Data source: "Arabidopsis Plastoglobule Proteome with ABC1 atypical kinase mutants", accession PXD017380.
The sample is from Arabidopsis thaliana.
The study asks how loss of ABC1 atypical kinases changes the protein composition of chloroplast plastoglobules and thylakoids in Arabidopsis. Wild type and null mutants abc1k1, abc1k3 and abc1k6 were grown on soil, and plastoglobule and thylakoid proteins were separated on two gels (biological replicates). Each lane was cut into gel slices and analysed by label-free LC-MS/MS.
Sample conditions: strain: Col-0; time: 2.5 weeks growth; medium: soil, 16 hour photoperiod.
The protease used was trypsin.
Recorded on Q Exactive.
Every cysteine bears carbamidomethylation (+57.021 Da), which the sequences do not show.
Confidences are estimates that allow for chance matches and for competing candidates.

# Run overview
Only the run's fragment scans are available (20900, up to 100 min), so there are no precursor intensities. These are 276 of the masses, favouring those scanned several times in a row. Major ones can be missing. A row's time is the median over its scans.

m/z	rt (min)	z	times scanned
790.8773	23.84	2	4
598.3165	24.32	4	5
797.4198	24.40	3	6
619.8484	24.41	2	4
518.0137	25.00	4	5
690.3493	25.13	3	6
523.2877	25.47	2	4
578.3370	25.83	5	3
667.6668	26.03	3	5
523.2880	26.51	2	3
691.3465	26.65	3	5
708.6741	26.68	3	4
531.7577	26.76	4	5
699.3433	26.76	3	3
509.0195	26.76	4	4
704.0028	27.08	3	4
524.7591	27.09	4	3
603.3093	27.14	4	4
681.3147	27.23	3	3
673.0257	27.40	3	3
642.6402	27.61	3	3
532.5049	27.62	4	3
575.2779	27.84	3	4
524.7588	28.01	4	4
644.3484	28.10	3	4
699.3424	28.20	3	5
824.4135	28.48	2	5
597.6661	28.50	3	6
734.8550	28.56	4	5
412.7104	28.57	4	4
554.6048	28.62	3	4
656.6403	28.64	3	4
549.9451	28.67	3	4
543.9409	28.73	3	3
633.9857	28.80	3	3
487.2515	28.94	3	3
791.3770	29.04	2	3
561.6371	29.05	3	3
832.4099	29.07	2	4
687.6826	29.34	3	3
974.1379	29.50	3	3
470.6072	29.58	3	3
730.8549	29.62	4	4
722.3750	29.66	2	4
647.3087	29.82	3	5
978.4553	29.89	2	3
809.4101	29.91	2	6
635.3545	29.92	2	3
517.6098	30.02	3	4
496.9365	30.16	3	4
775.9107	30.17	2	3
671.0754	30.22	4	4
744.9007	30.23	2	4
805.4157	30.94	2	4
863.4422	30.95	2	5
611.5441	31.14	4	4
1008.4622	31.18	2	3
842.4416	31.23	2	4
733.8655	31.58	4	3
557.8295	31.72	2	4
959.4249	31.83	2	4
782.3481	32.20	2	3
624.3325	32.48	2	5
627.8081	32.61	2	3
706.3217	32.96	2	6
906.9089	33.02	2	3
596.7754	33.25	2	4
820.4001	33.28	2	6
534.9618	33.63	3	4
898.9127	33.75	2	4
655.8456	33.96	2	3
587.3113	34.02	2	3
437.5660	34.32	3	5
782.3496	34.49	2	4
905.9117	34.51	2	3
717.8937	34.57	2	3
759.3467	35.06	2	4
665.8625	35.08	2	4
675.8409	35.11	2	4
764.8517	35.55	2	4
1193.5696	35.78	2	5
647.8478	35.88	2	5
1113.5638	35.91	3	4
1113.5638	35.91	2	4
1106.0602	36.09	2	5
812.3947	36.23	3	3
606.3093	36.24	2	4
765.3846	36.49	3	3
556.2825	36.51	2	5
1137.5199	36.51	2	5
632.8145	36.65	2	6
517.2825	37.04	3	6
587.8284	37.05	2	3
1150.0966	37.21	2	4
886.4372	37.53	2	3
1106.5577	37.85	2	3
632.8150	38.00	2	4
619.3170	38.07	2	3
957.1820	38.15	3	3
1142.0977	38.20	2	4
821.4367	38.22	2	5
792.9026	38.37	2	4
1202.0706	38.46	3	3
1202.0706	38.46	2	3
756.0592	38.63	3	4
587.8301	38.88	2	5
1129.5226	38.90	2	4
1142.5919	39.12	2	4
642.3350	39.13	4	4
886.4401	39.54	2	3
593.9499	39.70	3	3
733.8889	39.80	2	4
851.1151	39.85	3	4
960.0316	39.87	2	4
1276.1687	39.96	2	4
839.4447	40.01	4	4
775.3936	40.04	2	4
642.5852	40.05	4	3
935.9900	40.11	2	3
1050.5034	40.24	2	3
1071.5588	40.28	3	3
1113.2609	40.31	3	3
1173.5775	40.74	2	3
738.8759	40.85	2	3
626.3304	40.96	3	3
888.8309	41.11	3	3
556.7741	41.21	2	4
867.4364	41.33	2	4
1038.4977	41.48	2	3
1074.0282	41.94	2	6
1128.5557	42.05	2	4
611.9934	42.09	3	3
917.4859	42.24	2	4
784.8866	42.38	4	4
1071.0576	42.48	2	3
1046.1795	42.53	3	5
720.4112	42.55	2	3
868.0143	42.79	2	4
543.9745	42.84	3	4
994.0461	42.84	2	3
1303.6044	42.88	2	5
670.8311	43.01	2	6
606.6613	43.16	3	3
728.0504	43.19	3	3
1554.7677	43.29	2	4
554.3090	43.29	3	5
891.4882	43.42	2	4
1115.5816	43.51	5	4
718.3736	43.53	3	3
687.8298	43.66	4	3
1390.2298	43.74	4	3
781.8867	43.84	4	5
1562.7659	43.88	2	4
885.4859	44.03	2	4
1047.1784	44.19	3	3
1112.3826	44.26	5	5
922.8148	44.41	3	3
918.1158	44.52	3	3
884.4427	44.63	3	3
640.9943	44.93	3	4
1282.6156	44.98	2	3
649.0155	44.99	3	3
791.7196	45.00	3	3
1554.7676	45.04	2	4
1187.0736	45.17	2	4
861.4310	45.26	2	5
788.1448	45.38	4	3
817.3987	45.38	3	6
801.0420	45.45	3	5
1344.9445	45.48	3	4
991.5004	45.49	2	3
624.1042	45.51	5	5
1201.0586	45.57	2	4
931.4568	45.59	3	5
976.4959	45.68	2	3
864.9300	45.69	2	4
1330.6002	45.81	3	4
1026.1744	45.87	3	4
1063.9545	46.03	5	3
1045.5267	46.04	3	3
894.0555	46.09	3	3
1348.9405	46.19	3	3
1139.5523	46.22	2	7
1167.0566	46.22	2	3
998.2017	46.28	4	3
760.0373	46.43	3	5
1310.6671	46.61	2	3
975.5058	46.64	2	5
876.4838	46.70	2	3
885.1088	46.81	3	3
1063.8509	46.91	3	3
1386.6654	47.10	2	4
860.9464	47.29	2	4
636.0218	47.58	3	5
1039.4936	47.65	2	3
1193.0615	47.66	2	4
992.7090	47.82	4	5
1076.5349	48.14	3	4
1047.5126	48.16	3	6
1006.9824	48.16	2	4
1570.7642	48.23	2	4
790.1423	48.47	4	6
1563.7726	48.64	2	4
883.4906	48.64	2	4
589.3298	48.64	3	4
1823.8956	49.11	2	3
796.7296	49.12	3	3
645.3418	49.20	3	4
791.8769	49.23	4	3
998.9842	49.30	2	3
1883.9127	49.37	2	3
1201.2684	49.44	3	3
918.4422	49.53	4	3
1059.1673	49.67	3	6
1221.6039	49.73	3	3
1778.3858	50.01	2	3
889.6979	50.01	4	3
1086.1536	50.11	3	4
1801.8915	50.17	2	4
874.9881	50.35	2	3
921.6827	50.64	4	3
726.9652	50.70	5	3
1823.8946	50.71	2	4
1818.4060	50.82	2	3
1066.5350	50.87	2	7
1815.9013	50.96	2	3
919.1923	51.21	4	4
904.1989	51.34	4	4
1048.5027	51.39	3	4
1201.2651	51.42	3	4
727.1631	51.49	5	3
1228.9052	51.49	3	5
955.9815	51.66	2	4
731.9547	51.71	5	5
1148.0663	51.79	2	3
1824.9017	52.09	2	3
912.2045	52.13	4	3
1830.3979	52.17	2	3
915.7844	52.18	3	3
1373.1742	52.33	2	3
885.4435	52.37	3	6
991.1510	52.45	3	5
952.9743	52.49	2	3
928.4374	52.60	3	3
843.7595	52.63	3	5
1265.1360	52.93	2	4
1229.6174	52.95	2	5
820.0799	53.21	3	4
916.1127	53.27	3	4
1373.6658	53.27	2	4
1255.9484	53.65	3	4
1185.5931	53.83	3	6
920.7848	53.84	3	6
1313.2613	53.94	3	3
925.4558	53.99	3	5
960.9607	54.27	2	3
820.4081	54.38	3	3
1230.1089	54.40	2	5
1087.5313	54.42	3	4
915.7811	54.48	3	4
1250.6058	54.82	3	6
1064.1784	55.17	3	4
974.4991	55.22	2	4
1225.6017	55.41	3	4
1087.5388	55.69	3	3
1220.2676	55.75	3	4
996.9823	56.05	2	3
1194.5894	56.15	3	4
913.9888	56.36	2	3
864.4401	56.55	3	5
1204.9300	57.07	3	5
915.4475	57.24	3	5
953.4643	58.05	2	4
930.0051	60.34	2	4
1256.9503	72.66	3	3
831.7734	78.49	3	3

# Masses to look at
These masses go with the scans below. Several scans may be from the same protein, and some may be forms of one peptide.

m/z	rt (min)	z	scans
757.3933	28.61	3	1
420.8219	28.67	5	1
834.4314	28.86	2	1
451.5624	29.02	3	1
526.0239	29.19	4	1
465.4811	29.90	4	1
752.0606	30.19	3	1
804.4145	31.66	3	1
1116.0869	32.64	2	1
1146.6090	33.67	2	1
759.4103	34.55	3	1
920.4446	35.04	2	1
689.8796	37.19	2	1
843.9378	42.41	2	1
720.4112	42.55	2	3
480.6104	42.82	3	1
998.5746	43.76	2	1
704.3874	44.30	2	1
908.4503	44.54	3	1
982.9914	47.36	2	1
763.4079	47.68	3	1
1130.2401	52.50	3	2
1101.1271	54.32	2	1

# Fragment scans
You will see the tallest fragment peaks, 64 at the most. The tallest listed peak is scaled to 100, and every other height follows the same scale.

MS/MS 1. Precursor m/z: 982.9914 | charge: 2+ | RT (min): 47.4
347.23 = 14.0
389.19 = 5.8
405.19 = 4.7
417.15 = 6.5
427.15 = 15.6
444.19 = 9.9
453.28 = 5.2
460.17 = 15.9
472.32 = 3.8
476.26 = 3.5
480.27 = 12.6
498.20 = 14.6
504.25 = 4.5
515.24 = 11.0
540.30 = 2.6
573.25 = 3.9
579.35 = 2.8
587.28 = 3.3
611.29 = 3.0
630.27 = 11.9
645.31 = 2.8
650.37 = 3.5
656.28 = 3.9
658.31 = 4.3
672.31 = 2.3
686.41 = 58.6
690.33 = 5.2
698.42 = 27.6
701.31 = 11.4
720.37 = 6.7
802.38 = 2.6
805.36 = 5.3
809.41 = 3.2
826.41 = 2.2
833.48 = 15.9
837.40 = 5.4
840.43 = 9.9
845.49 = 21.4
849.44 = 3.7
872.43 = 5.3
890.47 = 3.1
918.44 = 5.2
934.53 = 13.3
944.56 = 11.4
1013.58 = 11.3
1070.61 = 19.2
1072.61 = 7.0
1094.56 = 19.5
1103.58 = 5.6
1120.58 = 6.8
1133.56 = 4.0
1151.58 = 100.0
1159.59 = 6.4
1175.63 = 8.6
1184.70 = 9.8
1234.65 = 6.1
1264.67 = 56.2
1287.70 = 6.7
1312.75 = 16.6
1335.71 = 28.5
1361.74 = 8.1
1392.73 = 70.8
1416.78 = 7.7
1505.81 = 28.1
Peptide call: no confident match

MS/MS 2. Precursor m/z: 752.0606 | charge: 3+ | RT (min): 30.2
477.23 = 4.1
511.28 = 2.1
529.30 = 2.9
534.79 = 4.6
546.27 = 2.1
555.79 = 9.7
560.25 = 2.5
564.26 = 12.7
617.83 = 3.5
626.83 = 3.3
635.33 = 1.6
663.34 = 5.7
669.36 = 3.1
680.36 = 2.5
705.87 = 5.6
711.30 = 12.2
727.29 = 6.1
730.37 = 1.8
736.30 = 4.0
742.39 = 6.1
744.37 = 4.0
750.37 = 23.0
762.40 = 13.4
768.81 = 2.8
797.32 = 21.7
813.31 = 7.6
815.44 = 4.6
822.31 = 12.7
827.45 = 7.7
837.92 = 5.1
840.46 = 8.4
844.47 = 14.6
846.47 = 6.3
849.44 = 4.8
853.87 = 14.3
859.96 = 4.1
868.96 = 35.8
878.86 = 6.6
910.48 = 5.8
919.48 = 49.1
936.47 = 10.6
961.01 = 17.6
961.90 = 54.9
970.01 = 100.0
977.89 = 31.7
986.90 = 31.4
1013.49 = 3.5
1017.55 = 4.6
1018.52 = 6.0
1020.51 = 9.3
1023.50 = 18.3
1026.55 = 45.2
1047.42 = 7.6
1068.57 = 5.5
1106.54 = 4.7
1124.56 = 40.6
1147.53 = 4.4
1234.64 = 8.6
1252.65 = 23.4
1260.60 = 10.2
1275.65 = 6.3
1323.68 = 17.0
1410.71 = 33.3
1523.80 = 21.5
Peptide call: AMITTGGVLSAKTSSVSVSNESK
Conf.: 99%
From: hypothetical protein (AXX17_At5g34440, A0A178UAG3)
Peak assignments:
ion	m/z
y(4)	477.23
y(5)	564.26
y(12)-H2O++	617.83
y(12)++	626.83
y(6)	663.34
y(14)++	705.87
y(7)	750.37
y(15)++	762.40
y(17)++	840.46
b(9)	844.47
y(8)	849.44
y(18)-H2O++	859.96
y(18)++	868.96
y(19)-H2O++	910.48
y(19)++	919.48
y(9)	936.47
y(20)-H2O++	961.01
y(20)++	970.01
y(21)-H2O++	1017.55
y(10)	1023.50
y(21)++	1026.55
y(11)-H2O	1106.54
y(11)	1124.56
y(12)-H2O	1234.64
y(12)	1252.65
y(13)	1323.68
y(14)	1410.71
y(15)	1523.80

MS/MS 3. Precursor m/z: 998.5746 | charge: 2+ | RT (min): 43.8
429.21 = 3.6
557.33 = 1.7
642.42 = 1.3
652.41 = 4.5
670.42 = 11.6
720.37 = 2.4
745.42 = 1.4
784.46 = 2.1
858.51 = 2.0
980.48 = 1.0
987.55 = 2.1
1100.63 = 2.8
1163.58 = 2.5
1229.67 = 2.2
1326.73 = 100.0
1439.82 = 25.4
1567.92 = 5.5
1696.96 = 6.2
Peptide call: SLVEKLPELEILLTDGAR
Conf.: 99%
From: hypothetical protein (AXX17_At5g34440, A0A178UAG3)
Peak assignments:
ion	m/z
b(5)	557.33
a(6)	642.42
b(6)-H2O	652.41
b(6)	670.42
y(7)	745.42
y(14)++	784.46
y(8)	858.51
y(9)	987.55
y(10)	1100.63
y(11)	1229.67
y(12)	1326.73
y(13)	1439.82
y(14)	1567.92
y(15)	1696.96

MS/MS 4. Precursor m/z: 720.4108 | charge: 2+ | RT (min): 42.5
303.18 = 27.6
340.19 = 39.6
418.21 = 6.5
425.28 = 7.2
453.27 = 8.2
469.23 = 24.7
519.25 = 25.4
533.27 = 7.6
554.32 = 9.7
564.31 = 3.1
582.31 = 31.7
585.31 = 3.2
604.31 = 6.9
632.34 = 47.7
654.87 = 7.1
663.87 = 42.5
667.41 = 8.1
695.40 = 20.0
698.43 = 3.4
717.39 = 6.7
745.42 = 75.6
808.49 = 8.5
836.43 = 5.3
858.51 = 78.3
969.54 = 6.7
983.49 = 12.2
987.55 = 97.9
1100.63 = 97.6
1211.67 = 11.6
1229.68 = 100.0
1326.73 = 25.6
Compared with scan 3, this peptide measures about 556.33 Da lighter. The peaks in common include that scan's y(7), y(8), y(9), y(10), y(11) and y(12).
Peptide call: LPELEILLTDGAR
Conf.: 99%
From: hypothetical protein (AXX17_At5g34440, A0A178UAG3)
Peak assignments:
ion	m/z
y(3)	303.18
b(3)	340.19
a(4)	425.28
b(4)	453.27
internal-PELE	469.23
y(5)	519.25
a(5)	554.32
b(5)-H2O	564.31
b(5)	582.31
y(6)	632.34
y(12)-H2O++	654.87
y(12)++	663.87
a(6)	667.41
b(6)	695.40
y(7)	745.42
b(7)	808.49
y(8)	858.51
y(9)-H2O	969.54
y(9)	987.55
y(10)	1100.63
y(11)-H2O	1211.67
y(11)	1229.68
y(12)	1326.73

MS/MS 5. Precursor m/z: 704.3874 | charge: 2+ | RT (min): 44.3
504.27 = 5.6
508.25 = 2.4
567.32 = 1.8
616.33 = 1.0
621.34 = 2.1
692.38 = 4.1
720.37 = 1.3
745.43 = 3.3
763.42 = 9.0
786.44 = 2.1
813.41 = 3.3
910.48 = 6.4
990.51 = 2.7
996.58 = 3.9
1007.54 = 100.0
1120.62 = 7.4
Peptide call: TSVIPFAAIFEGR
Conf.: 99%
From: 15-cis-zeta-carotene isomerase, chloroplastic (Z-ISO, Q9SAC0)
Peak assignments:
ion	m/z
y(9)++	504.27
y(4)	508.25
y(5)	621.34
y(6)	692.38
y(7)	763.42
y(8)	910.48
y(9)-NH3	990.51
y(9)	1007.54
y(10)	1120.62

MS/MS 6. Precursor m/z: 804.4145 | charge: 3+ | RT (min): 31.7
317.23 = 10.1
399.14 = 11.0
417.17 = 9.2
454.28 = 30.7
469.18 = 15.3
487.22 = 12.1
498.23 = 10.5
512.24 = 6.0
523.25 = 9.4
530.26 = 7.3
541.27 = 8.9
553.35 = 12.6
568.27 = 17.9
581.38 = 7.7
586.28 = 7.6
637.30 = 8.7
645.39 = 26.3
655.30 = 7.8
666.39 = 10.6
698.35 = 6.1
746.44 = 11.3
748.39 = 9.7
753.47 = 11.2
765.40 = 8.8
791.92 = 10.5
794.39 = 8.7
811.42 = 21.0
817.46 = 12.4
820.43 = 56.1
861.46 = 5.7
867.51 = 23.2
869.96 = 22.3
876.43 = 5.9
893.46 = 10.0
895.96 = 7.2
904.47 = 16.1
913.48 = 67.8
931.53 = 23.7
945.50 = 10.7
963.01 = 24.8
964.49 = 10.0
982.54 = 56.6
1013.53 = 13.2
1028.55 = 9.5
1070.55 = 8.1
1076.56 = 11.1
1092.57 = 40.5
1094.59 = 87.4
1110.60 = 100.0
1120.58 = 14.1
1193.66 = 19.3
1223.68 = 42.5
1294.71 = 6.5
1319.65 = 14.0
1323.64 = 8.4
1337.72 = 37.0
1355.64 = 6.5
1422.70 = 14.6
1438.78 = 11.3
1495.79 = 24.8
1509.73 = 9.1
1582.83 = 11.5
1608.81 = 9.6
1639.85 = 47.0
Peptide call: GDVNTVSVGSGTNIQDNSLVHVAK
Conf.: 99%
From: Gamma carbonic anhydrase 1, mitochondrial (GAMMACA1, Q9FWR5)
Peak assignments:
ion	m/z
y(3)	317.23
y(4)	454.28
b(5)	487.22
y(5)	553.35
b(6)-H2O	568.27
b(6)	586.28
b(7)-H2O	655.30
y(7)	753.47
y(15)++	791.92
y(16)-H2O++	811.42
y(16)++	820.43
y(17)-NH3++	861.46
y(8)	867.51
y(17)++	869.96
y(18)-H2O++	904.47
y(18)++	913.48
y(19)++	963.01
y(9)	982.54
y(20)++	1013.53
y(21)++	1070.55
y(10)	1110.60
y(11)	1223.68
y(12)	1337.72
y(13)	1438.78
y(14)	1495.79
y(15)	1582.83
y(16)	1639.85
Apparently also in the isolation window: SNNTVYNATAGGIISK (2+), giving y(8) 746.44, y(10) 931.53, y(11) 1094.59, y(12) 1193.66, y(13) 1294.71

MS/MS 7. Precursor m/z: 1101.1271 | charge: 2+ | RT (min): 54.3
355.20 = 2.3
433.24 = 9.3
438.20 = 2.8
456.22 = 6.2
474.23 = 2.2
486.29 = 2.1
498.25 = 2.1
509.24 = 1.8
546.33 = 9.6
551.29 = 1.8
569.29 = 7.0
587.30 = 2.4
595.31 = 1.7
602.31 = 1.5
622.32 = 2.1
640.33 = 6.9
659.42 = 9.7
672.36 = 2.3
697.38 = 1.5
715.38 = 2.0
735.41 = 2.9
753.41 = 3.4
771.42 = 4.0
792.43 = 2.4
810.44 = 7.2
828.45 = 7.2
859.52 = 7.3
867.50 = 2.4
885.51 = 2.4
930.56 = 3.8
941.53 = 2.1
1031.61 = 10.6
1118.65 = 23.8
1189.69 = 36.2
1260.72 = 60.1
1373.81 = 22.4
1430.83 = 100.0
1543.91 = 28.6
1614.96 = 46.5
Peptide call: ADVSTIALGIAASTASIILGAGTK
Conf.: 99%
From: ATP-dependent Clp protease proteolytic subunit 4, chloroplastic (CLPP4, Q94B60)
Peak assignments:
ion	m/z
y(5)	433.24
b(5)	474.23
y(6)	546.33
b(6)-H2O	569.29
b(6)	587.30
b(7)-H2O	640.33
y(7)	659.42
b(8)-H2O	753.41
b(8)	771.42
b(9)-H2O	810.44
b(9)	828.45
y(9)	859.52
y(10)	930.56
b(10)	941.53
y(11)	1031.61
y(12)	1118.65
y(13)	1189.69
y(14)	1260.72
y(15)	1373.81
y(16)	1430.83
y(17)	1543.91
y(18)	1614.96

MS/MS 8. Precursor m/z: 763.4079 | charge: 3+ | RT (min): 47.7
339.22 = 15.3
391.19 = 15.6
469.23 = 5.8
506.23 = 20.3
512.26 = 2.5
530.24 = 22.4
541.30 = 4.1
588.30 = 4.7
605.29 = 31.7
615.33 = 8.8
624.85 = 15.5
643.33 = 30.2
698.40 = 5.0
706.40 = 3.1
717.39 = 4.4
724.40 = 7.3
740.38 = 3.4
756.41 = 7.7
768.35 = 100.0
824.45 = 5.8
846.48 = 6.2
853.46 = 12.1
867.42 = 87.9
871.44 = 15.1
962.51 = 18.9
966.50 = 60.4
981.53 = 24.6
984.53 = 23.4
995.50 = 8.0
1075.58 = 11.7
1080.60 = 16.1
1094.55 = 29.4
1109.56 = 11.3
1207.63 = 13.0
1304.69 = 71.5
Peptide call: EVLPWVM[Oxidation]LPLQVVYVDESR
Conf.: 99%
From: UPF0548 protein At2g17695 (At2g17695, Q8GXB1)
Peak assignments:
ion	m/z
y(3)	391.19
y(4)	506.23
internal-PWVM[Oxidation]	530.24
y(5)	605.29
internal-PWVM[Oxidation]L	643.33
b(6)-H2O	706.40
b(6)	724.40
internal-PWVM[Oxidation]LP	740.38
y(6)	768.35
y(7)	867.42
b(7)	871.44
y(8)	966.50
b(8)	984.53
y(9)	1094.55
y(10)	1207.63
y(11)	1304.69

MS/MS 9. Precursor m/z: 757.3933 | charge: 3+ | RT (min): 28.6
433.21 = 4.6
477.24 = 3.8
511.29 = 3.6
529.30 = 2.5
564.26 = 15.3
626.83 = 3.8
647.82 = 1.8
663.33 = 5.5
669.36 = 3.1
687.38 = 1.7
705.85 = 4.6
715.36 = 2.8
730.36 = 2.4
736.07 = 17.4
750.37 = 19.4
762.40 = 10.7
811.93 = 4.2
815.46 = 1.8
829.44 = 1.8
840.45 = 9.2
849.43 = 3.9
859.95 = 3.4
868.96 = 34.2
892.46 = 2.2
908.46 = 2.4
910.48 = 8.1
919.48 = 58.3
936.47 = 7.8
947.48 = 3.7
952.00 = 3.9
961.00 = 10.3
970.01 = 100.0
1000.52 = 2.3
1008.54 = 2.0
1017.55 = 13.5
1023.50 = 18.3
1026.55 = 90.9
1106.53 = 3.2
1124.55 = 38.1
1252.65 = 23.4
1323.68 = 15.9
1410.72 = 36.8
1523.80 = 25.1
Against scan 2, this peptide measures about 16.00 Da heavier. The peaks in common include scan 2's y(14)++, y(15), y(15)++, y(17)++, y(18)++, y(19)++, y(20)++ and y(21)++.
Peptide call: AM[Oxidation]ITTGGVLSAKTSSVSVSNESK
Conf.: 99%
From: hypothetical protein (AXX17_At5g34440, A0A178UAG3)
Peak assignments:
ion	m/z
b(4)	433.21
y(4)	477.24
y(5)	564.26
y(12)++	626.83
y(6)	663.33
y(14)++	705.85
y(7)	750.37
y(15)++	762.40
y(16)++	811.93
y(17)++	840.45
y(8)	849.43
y(18)-H2O++	859.95
y(18)++	868.96
y(19)-H2O++	910.48
y(19)++	919.48
y(9)	936.47
b(10)	947.48
y(20)-H2O++	961.00
y(20)++	970.01
b(11)-H2O	1000.52
y(21)-H2O++	1017.55
y(10)	1023.50
y(21)++	1026.55
y(11)-H2O	1106.53
y(11)	1124.55
y(12)	1252.65
y(13)	1323.68
y(14)	1410.72
y(15)	1523.80

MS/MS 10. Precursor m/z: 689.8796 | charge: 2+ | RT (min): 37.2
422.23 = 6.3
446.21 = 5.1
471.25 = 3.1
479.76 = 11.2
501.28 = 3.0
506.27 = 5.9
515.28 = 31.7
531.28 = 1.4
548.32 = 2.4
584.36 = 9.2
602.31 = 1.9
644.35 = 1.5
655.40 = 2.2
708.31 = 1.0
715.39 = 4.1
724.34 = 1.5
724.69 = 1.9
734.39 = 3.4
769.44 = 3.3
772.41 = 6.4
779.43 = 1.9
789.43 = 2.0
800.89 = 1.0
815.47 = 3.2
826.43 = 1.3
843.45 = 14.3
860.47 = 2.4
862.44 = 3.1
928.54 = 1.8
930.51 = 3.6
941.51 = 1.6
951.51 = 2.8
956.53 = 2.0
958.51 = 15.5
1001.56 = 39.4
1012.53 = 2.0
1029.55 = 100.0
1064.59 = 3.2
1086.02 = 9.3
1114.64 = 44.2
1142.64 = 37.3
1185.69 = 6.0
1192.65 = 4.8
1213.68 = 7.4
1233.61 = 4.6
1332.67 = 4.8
Peptide call: unassigned
Several fragments fit a peptide of similar m/z: ITADDAPGETWHMVFSHQGEIPYR (4+), giving y(4) 548.32, y(6) 734.39, y(7) 862.44, y(10) 1233.61, y(11) 1332.67

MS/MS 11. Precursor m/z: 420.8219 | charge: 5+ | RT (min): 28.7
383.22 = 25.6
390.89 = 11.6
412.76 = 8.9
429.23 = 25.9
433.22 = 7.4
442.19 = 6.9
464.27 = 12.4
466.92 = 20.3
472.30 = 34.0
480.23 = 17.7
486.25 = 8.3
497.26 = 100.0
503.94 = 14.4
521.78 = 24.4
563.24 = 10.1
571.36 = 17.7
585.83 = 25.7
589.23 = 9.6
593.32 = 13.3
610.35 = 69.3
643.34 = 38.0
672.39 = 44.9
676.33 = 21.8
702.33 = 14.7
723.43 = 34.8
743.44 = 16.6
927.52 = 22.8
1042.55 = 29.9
Peptide call: LKEDSEIDKDGFLINHAR
Conf.: 99%
From: UPF0548 protein At2g17695 (At2g17695, Q8GXB1)
Peak assignments:
ion	m/z
y(3)	383.22
y(10)+++	390.89
y(11)+++	429.23
y(8)++	464.27
y(12)+++	466.92
y(4)-NH3	480.23
b(4)	486.25
y(4)	497.26
y(9)++	521.78
y(10)++	585.83
y(5)-NH3	593.32
y(5)	610.35
y(11)++	643.34
b(6)	702.33
y(6)	723.43
y(8)	927.52
y(9)	1042.55

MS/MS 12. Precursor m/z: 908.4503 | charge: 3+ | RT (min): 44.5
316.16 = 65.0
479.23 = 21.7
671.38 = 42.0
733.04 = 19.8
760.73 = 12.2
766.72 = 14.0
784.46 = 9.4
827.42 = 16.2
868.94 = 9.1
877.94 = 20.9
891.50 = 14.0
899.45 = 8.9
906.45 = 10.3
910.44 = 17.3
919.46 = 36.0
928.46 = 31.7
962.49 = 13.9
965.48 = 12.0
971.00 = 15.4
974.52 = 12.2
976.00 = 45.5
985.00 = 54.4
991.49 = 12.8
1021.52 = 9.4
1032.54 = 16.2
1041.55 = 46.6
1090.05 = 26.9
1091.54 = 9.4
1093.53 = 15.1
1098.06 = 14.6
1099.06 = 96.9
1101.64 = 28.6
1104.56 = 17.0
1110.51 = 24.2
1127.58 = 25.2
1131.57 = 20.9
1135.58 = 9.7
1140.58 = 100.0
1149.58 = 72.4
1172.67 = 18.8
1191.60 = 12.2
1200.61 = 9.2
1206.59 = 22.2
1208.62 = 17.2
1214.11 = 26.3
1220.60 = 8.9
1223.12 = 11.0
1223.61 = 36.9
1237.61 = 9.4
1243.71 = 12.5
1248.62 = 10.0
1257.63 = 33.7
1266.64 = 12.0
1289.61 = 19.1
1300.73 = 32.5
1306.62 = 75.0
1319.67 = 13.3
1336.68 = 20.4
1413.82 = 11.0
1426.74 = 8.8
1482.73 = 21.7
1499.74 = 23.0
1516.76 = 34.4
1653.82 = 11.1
Peptide call: unknown
Several fragments fit a peptide of similar m/z: GPLNNWATHLSDPLHTTIIDTFSSS (3+), giving b(10) 1104.56, b(11) 1191.60, b(12) 1306.62, b(14) 1516.76, b(15) 1653.82

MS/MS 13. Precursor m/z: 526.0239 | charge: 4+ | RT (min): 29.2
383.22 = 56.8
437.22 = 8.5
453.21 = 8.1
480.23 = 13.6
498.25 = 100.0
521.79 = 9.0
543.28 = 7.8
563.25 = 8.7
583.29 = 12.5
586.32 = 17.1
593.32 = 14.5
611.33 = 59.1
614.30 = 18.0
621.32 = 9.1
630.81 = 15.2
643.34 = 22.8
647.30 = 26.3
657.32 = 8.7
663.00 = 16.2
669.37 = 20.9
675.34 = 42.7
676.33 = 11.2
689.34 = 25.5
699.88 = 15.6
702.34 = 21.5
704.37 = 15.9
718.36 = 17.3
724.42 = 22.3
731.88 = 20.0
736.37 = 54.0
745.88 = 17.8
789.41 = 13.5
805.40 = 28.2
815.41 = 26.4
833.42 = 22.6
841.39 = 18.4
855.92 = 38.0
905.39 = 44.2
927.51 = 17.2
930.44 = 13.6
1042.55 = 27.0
Against scan 11, this peptide measures about 0.99 Da heavier. Shared peaks include that scan's b(6) and y(3). Shifted by that mass, divided by the ion's charge: scan 11's y(4) to 498.25, y(5) to 611.33, y(6) to 724.42, y(10)++ to 586.32.
Peptide call: LKEDSEIDKDGFLIN[Deamidated]HAR
Conf.: 90%
From: UPF0548 protein At2g17695 (At2g17695, Q8GXB1)
Peak assignments:
ion	m/z
y(3)	383.22
internal-IN[Deamidated]HA	437.22
y(4)	498.25
y(10)++	586.32
y(5)	611.33
b(12)++	689.34
b(6)	702.34
y(6)	724.42
b(13)++	745.88
b(7)	815.41
b(8)	930.44

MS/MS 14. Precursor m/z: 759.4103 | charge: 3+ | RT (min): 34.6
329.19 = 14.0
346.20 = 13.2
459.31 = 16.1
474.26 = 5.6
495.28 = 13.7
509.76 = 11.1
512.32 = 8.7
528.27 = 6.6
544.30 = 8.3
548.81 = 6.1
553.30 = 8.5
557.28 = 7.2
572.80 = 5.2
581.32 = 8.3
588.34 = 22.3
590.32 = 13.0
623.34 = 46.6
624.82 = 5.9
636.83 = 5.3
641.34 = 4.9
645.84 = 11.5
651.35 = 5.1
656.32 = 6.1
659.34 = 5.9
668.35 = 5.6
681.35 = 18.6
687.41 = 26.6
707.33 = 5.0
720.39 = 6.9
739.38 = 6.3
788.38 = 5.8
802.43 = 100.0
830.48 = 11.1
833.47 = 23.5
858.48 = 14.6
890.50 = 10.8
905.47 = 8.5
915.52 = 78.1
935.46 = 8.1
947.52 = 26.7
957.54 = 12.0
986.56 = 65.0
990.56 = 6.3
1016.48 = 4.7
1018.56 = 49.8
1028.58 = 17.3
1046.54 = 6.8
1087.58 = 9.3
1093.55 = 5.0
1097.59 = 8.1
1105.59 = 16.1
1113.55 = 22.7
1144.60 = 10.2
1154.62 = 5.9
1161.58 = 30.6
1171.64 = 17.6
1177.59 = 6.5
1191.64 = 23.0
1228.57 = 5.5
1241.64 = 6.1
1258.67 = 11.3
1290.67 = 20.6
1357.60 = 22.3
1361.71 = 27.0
Peptide call: IMIHQPLGGASGQAIDVEIQAK
Conf.: 99%
From: ATP-dependent Clp protease proteolytic subunit 4, chloroplastic (CLPP4, Q94B60)
Peak assignments:
ion	m/z
b(9)++	474.26
b(4)	495.28
b(11)-H2O++	544.30
y(10)-H2O++	548.81
b(11)++	553.30
b(12)-H2O++	572.80
y(5)	588.34
b(5)	623.34
b(13)-H2O++	636.83
b(13)++	645.84
b(14)++	681.35
y(6)	687.41
b(6)	720.39
y(7)	802.43
b(7)	833.47
b(8)	890.50
y(8)	915.52
b(9)	947.52
y(9)	986.56
a(10)	990.56
b(10)	1018.56
b(11)-H2O	1087.58
y(10)-NH3	1097.59
b(11)	1105.59
b(12)-H2O	1144.60
y(11)-NH3	1154.62
y(11)	1171.64
y(12)-NH3	1241.64
y(12)	1258.67
b(13)	1290.67
b(14)	1361.71

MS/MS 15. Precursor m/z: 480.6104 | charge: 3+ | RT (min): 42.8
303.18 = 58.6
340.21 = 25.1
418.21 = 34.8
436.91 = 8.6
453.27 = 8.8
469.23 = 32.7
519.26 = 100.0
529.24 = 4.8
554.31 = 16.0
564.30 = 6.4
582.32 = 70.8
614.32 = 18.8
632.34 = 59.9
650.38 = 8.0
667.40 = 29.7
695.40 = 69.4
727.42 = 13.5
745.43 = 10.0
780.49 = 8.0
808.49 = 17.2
The same neutral mass as scan 4, at another charge and at about the same time. Recurring here: scan 4's b(4), b(5), b(6), b(7), y(3), y(5), y(6) and y(7).
Peptide call: LPELEILLTDGAR
Conf.: 99%
From: hypothetical protein (AXX17_At5g34440, A0A178UAG3)
Peak assignments:
ion	m/z
y(3)	303.18
y(4)	418.21
b(4)	453.27
internal-PELE	469.23
y(5)	519.26
b(5)-H2O	564.30
b(5)	582.32
y(6)-H2O	614.32
y(6)	632.34
a(6)	667.40
b(6)	695.40
y(7)-H2O	727.42
y(7)	745.43
a(7)	780.49
b(7)	808.49

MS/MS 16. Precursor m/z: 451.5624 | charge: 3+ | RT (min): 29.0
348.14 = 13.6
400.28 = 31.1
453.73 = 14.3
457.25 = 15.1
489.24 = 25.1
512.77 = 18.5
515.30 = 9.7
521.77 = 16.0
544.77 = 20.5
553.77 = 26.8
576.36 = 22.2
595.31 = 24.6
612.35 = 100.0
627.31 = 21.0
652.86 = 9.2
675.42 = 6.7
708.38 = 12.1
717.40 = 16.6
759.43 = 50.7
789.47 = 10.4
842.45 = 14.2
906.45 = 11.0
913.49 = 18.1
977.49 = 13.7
Peptide call: VFEAM[Oxidation]FPDKPR
Conf.: 99%
From: hypothetical protein (AT9943_LOCUS20836, A0A7G2FH29)
Peak assignments:
ion	m/z
y(7)++	453.73
y(8)-CH4SO++	457.25
y(8)++	489.24
y(4)	515.30
y(9)-CH4SO++	521.77
y(9)-H2O++	544.77
y(9)++	553.77
y(5)-NH3	595.31
y(5)	612.35
y(10)++	627.31
y(6)	759.43
y(7)-CH4SO	842.45
y(7)	906.45
y(8)-CH4SO	913.49
y(8)	977.49

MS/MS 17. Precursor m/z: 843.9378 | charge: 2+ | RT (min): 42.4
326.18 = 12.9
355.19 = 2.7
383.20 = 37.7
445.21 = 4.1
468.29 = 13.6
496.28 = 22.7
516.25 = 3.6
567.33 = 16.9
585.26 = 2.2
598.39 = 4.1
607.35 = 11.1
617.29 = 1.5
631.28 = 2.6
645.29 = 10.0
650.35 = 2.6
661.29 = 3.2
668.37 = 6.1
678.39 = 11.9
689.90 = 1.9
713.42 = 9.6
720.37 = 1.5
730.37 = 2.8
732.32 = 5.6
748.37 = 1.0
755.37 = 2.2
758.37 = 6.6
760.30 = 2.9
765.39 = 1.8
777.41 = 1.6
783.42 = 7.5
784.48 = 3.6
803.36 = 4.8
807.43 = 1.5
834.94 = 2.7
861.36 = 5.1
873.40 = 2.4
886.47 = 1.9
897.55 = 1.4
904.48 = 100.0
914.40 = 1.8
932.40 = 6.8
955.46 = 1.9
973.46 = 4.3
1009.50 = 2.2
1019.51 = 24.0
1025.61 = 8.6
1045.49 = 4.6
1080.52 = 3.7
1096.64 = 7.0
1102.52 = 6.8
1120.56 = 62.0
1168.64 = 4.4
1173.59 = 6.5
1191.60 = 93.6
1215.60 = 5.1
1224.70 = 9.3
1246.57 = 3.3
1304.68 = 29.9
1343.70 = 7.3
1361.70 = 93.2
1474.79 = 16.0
Peptide call: unknown

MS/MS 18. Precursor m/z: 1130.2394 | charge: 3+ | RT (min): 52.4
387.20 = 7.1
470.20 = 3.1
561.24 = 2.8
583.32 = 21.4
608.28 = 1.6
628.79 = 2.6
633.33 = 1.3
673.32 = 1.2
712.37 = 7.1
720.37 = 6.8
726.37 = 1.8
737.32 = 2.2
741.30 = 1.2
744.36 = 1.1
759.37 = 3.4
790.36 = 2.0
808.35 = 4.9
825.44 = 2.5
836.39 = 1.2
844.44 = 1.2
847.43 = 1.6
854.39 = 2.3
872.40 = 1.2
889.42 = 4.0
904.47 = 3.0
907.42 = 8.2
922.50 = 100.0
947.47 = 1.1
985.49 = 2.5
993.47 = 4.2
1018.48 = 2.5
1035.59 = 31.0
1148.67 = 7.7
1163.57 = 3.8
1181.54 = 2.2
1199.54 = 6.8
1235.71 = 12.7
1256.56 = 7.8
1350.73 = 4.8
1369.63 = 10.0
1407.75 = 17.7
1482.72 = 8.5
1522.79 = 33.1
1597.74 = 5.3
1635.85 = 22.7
Peptide call: YM[Oxidation]SPIEAVEYGLIDGVIDGDSIIPLEPVPDR
Conf.: 99%
From: ATP-dependent Clp protease proteolytic subunit 4, chloroplastic (CLPP4, Q94B60)
Peak assignments:
ion	m/z
y(3)	387.20
y(5)	583.32
b(5)	608.28
b(6)-CH4SO	673.32
y(6)	712.37
b(6)	737.32
b(7)-CH4SO	744.36
b(7)-H2O	790.36
b(7)	808.35
y(7)	825.44
b(8)-H2O	889.42
y(8)-H2O	904.47
b(8)	907.42
y(8)	922.50
b(9)-H2O	1018.48
y(9)	1035.59
y(10)	1148.67
b(10)	1199.54
y(11)	1235.71
b(11)	1256.56
y(12)	1350.73
b(12)	1369.63
y(13)	1407.75
b(13)	1482.72
y(14)	1522.79
b(14)	1597.74
y(15)	1635.85

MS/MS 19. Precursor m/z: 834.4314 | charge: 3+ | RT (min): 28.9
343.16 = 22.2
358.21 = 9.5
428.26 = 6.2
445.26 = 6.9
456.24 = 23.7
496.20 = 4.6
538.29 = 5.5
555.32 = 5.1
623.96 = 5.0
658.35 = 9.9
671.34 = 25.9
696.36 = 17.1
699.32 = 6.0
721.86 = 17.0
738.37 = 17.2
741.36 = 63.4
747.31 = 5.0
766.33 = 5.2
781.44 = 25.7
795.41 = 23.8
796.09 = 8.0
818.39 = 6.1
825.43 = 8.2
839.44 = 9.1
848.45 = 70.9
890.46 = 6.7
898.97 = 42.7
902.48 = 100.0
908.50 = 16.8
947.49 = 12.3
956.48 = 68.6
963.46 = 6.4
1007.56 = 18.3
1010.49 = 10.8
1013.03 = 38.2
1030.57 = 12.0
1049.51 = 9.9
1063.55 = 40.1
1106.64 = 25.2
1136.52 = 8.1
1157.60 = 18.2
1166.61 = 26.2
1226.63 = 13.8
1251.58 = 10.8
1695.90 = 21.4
Peptide call: no confident match

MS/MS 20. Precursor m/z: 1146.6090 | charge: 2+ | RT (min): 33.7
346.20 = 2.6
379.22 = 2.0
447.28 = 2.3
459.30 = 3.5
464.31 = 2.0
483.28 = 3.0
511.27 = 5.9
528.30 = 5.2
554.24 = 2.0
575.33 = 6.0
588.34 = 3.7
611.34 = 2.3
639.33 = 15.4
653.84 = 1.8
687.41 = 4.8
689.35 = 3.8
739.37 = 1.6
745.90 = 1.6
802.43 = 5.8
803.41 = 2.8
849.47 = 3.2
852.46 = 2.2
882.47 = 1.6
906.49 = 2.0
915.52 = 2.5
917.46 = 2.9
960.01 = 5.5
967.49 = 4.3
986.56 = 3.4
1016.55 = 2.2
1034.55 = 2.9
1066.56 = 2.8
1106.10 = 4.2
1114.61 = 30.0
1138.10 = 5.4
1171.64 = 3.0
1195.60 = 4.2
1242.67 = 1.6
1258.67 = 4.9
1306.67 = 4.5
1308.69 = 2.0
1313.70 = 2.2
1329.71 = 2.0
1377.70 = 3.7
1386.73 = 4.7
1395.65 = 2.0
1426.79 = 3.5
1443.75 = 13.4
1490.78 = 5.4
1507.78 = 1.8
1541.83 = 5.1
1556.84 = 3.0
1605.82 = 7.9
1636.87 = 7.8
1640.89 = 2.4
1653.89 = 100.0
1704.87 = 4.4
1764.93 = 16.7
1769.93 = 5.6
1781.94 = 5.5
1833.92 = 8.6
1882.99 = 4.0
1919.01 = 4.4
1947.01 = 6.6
Compared with scan 14, this peptide measures about 15.99 Da heavier. The peaks in common include that scan's y(5), y(6), y(7), y(8), y(9), y(11) and y(12). Moved by the same mass: that scan's b(4) to 511.27, b(5) to 639.33, b(7) to 849.47, b(8) to 906.49, b(10) to 1034.55.
Peptide call: IM[Oxidation]IHQPLGGASGQAIDVEIQAK
Conf.: 99%
From: ATP-dependent Clp protease proteolytic subunit 4, chloroplastic (CLPP4, Q94B60)
Peak assignments:
ion	m/z
y(3)	346.20
y(4)	459.30
a(4)	483.28
b(4)	511.27
b(5)-CH4SO	575.33
y(5)	588.34
a(5)	611.34
b(5)	639.33
b(13)++	653.84
y(6)	687.41
b(14)++	689.35
b(15)++	745.90
y(7)	802.43
b(16)++	803.41
b(7)	849.47
y(18)-H2O++	882.47
b(8)	906.49
y(8)	915.52
b(18)++	917.46
y(19)++	960.01
y(9)	986.56
y(20)++	1016.55
b(10)	1034.55
y(10)	1114.61
p-NH3++	1138.10
y(11)	1171.64
b(13)-CH4SO	1242.67
y(12)	1258.67
b(13)	1306.67
b(14)-CH4SO	1313.70
y(13)	1329.71
b(14)	1377.70
y(14)	1386.73
b(15)-CH4SO	1426.79
y(15)	1443.75
b(15)	1490.78
y(16)	1556.84
b(16)	1605.82
y(17)-NH3	1636.87
b(17)-CH4SO	1640.89
y(17)	1653.89
b(17)	1704.87
y(18)-NH3	1764.93
b(18)-CH4SO	1769.93
y(18)	1781.94
b(18)	1833.92
y(19)	1919.01
b(19)	1947.01

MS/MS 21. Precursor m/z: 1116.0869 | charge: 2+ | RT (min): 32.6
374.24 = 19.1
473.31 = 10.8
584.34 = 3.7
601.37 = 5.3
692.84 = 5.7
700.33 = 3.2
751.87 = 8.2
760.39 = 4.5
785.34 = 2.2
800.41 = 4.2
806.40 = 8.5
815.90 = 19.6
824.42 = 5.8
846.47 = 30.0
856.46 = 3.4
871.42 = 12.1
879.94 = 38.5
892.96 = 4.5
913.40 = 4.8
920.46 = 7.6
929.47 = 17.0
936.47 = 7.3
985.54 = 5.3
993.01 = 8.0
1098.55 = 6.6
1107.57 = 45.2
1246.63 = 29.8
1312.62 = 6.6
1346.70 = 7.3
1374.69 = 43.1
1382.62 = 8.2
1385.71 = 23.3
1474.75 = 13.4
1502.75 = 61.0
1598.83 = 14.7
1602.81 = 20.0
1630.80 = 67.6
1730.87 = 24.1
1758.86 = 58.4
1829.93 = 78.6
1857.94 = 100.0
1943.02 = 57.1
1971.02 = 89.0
Peptide call: VFLSWGRPSSEQQQQVINK
Conf.: 99%
From: UPF0548 protein At2g17695 (At2g17695, Q8GXB1)
Peak assignments:
ion	m/z
y(3)	374.24
y(4)	473.31
y(5)-NH3	584.34
y(5)	601.37
b(13)++	751.87
b(14)++	815.90
b(7)	846.47
b(15)-NH3++	871.42
b(15)++	879.94
y(15)++	892.96
b(16)-H2O++	920.46
b(16)++	929.47
y(16)++	936.47
y(8)	985.54
y(17)++	993.01
p-NH3++	1107.57
b(11)	1246.63
a(12)	1346.70
b(12)	1374.69
y(12)	1385.71
a(13)	1474.75
b(13)	1502.75
y(14)	1598.83
a(14)	1602.81
b(14)	1630.80
a(15)	1730.87
b(15)	1758.86
a(16)	1829.93
b(16)	1857.94
a(17)	1943.02
b(17)	1971.02

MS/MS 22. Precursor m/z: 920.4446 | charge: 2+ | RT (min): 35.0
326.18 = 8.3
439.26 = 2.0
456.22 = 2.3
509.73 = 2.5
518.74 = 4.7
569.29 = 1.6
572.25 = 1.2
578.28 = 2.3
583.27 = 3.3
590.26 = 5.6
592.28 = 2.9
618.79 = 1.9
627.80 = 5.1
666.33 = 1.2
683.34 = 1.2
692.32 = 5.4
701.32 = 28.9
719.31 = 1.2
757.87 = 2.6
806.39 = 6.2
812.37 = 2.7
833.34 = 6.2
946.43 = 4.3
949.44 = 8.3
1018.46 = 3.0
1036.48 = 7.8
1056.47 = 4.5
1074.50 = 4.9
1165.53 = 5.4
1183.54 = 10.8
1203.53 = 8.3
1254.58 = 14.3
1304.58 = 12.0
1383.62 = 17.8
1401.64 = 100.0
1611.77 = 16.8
Peptide call: VEPLPTEQLNEHSFAE
Conf.: 99%
From: Similarity to ribosomal protein 30S subunit (Q9FLV3)
Peak assignments:
ion	m/z
b(3)	326.18
b(4)	439.26
internal-PTEQL	569.29
y(5)-H2O	572.25
y(5)	590.26
internal-PTEQLN	683.34
y(12)-H2O++	692.32
y(12)++	701.32
y(6)	719.31
y(13)++	757.87
y(14)++	806.39
y(7)	833.34
y(8)	946.43
y(9)-H2O	1056.47
y(9)	1074.50
y(10)	1203.53
y(11)	1304.58
y(12)-H2O	1383.62
y(12)	1401.64
y(14)	1611.77

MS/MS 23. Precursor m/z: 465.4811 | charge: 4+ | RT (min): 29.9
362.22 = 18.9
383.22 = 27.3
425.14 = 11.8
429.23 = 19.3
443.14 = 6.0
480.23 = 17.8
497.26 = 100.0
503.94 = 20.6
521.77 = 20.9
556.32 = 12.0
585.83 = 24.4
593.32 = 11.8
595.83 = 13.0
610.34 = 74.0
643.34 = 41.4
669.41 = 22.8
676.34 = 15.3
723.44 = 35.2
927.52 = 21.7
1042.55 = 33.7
Compared with scan 11, the neutral mass is about 241.18 Da lighter. Recurring here: that scan's y(5), y(6), y(8), y(9), y(9)++, y(10)++, y(11)++ and y(11)+++.
Peptide call: EDSEIDKDGFLINHAR
Conf.: 99%
From: UPF0548 protein At2g17695 (At2g17695, Q8GXB1)
Peak assignments:
ion	m/z
y(6)++	362.22
y(3)	383.22
y(11)+++	429.23
b(4)-H2O	443.14
y(4)-NH3	480.23
y(4)	497.26
y(9)++	521.77
y(10)++	585.83
y(5)-NH3	593.32
y(5)	610.34
y(11)++	643.34
y(6)	723.44
y(8)	927.52
y(9)	1042.55

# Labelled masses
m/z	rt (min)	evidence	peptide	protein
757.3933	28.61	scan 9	AM[Oxidation]ITTGGVLSAKTSSVSVSNESK	hypothetical protein (A0A178UAG3)
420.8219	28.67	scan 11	LKEDSEIDKDGFLINHAR	At2g17695
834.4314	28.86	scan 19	no label	-
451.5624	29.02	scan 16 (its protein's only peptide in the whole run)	VFEAM[Oxidation]FPDKPR	hypothetical protein (A0A7G2FH29) (rests on one peptide)
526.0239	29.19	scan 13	LKEDSEIDKDGFLIN[Deamidated]HAR	At2g17695
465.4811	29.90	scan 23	EDSEIDKDGFLINHAR	At2g17695
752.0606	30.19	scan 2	AMITTGGVLSAKTSSVSVSNESK	hypothetical protein (A0A178UAG3)
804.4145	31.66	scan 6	GDVNTVSVGSGTNIQDNSLVHVAK	GAMMACA1
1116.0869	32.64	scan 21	VFLSWGRPSSEQQQQVINK	At2g17695
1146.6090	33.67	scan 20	IM[Oxidation]IHQPLGGASGQAIDVEIQAK	CLPP4
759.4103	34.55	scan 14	IMIHQPLGGASGQAIDVEIQAK	CLPP4
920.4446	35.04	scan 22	VEPLPTEQLNEHSFAE	Similarity to ribosomal protein 30S subunit (Q9FLV3)
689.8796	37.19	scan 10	no label	-
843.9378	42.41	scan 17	no label	-
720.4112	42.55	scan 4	LPELEILLTDGAR	hypothetical protein (A0A178UAG3)
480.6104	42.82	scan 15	LPELEILLTDGAR	hypothetical protein (A0A178UAG3)
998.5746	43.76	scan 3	SLVEKLPELEILLTDGAR	hypothetical protein (A0A178UAG3)
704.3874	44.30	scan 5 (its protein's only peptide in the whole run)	TSVIPFAAIFEGR	Z-ISO (rests on one peptide)
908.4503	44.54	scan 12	no label	-
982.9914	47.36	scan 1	no label	-
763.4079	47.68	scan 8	EVLPWVM[Oxidation]LPLQVVYVDESR	At2g17695
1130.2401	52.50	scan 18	YM[Oxidation]SPIEAVEYGLIDGVIDGDSIIPLEPVPDR	CLPP4
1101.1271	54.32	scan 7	ADVSTIALGIAASTASIILGAGTK	CLPP4

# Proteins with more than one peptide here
- Scans 2, 3, 4, 9 and 15: 3 peptides of hypothetical protein (AXX17_At5g34440, A0A178UAG3). These scans cover residues 142-159 and 190-212 of its 309 residues.
- Scans 7, 14, 18 and 20: 3 peptides of ATP-dependent Clp protease proteolytic subunit 4, chloroplastic (CLPP4, Q94B60). These scans cover residues 146-169, 180-201 and 234-264 of its 292 residues.
- Scans 8, 11, 13, 21 and 23: 4 peptides of UPF0548 protein At2g17695 (At2g17695, Q8GXB1). These scans cover residues 2-20, 41-58 and 106-124 of its 205 residues.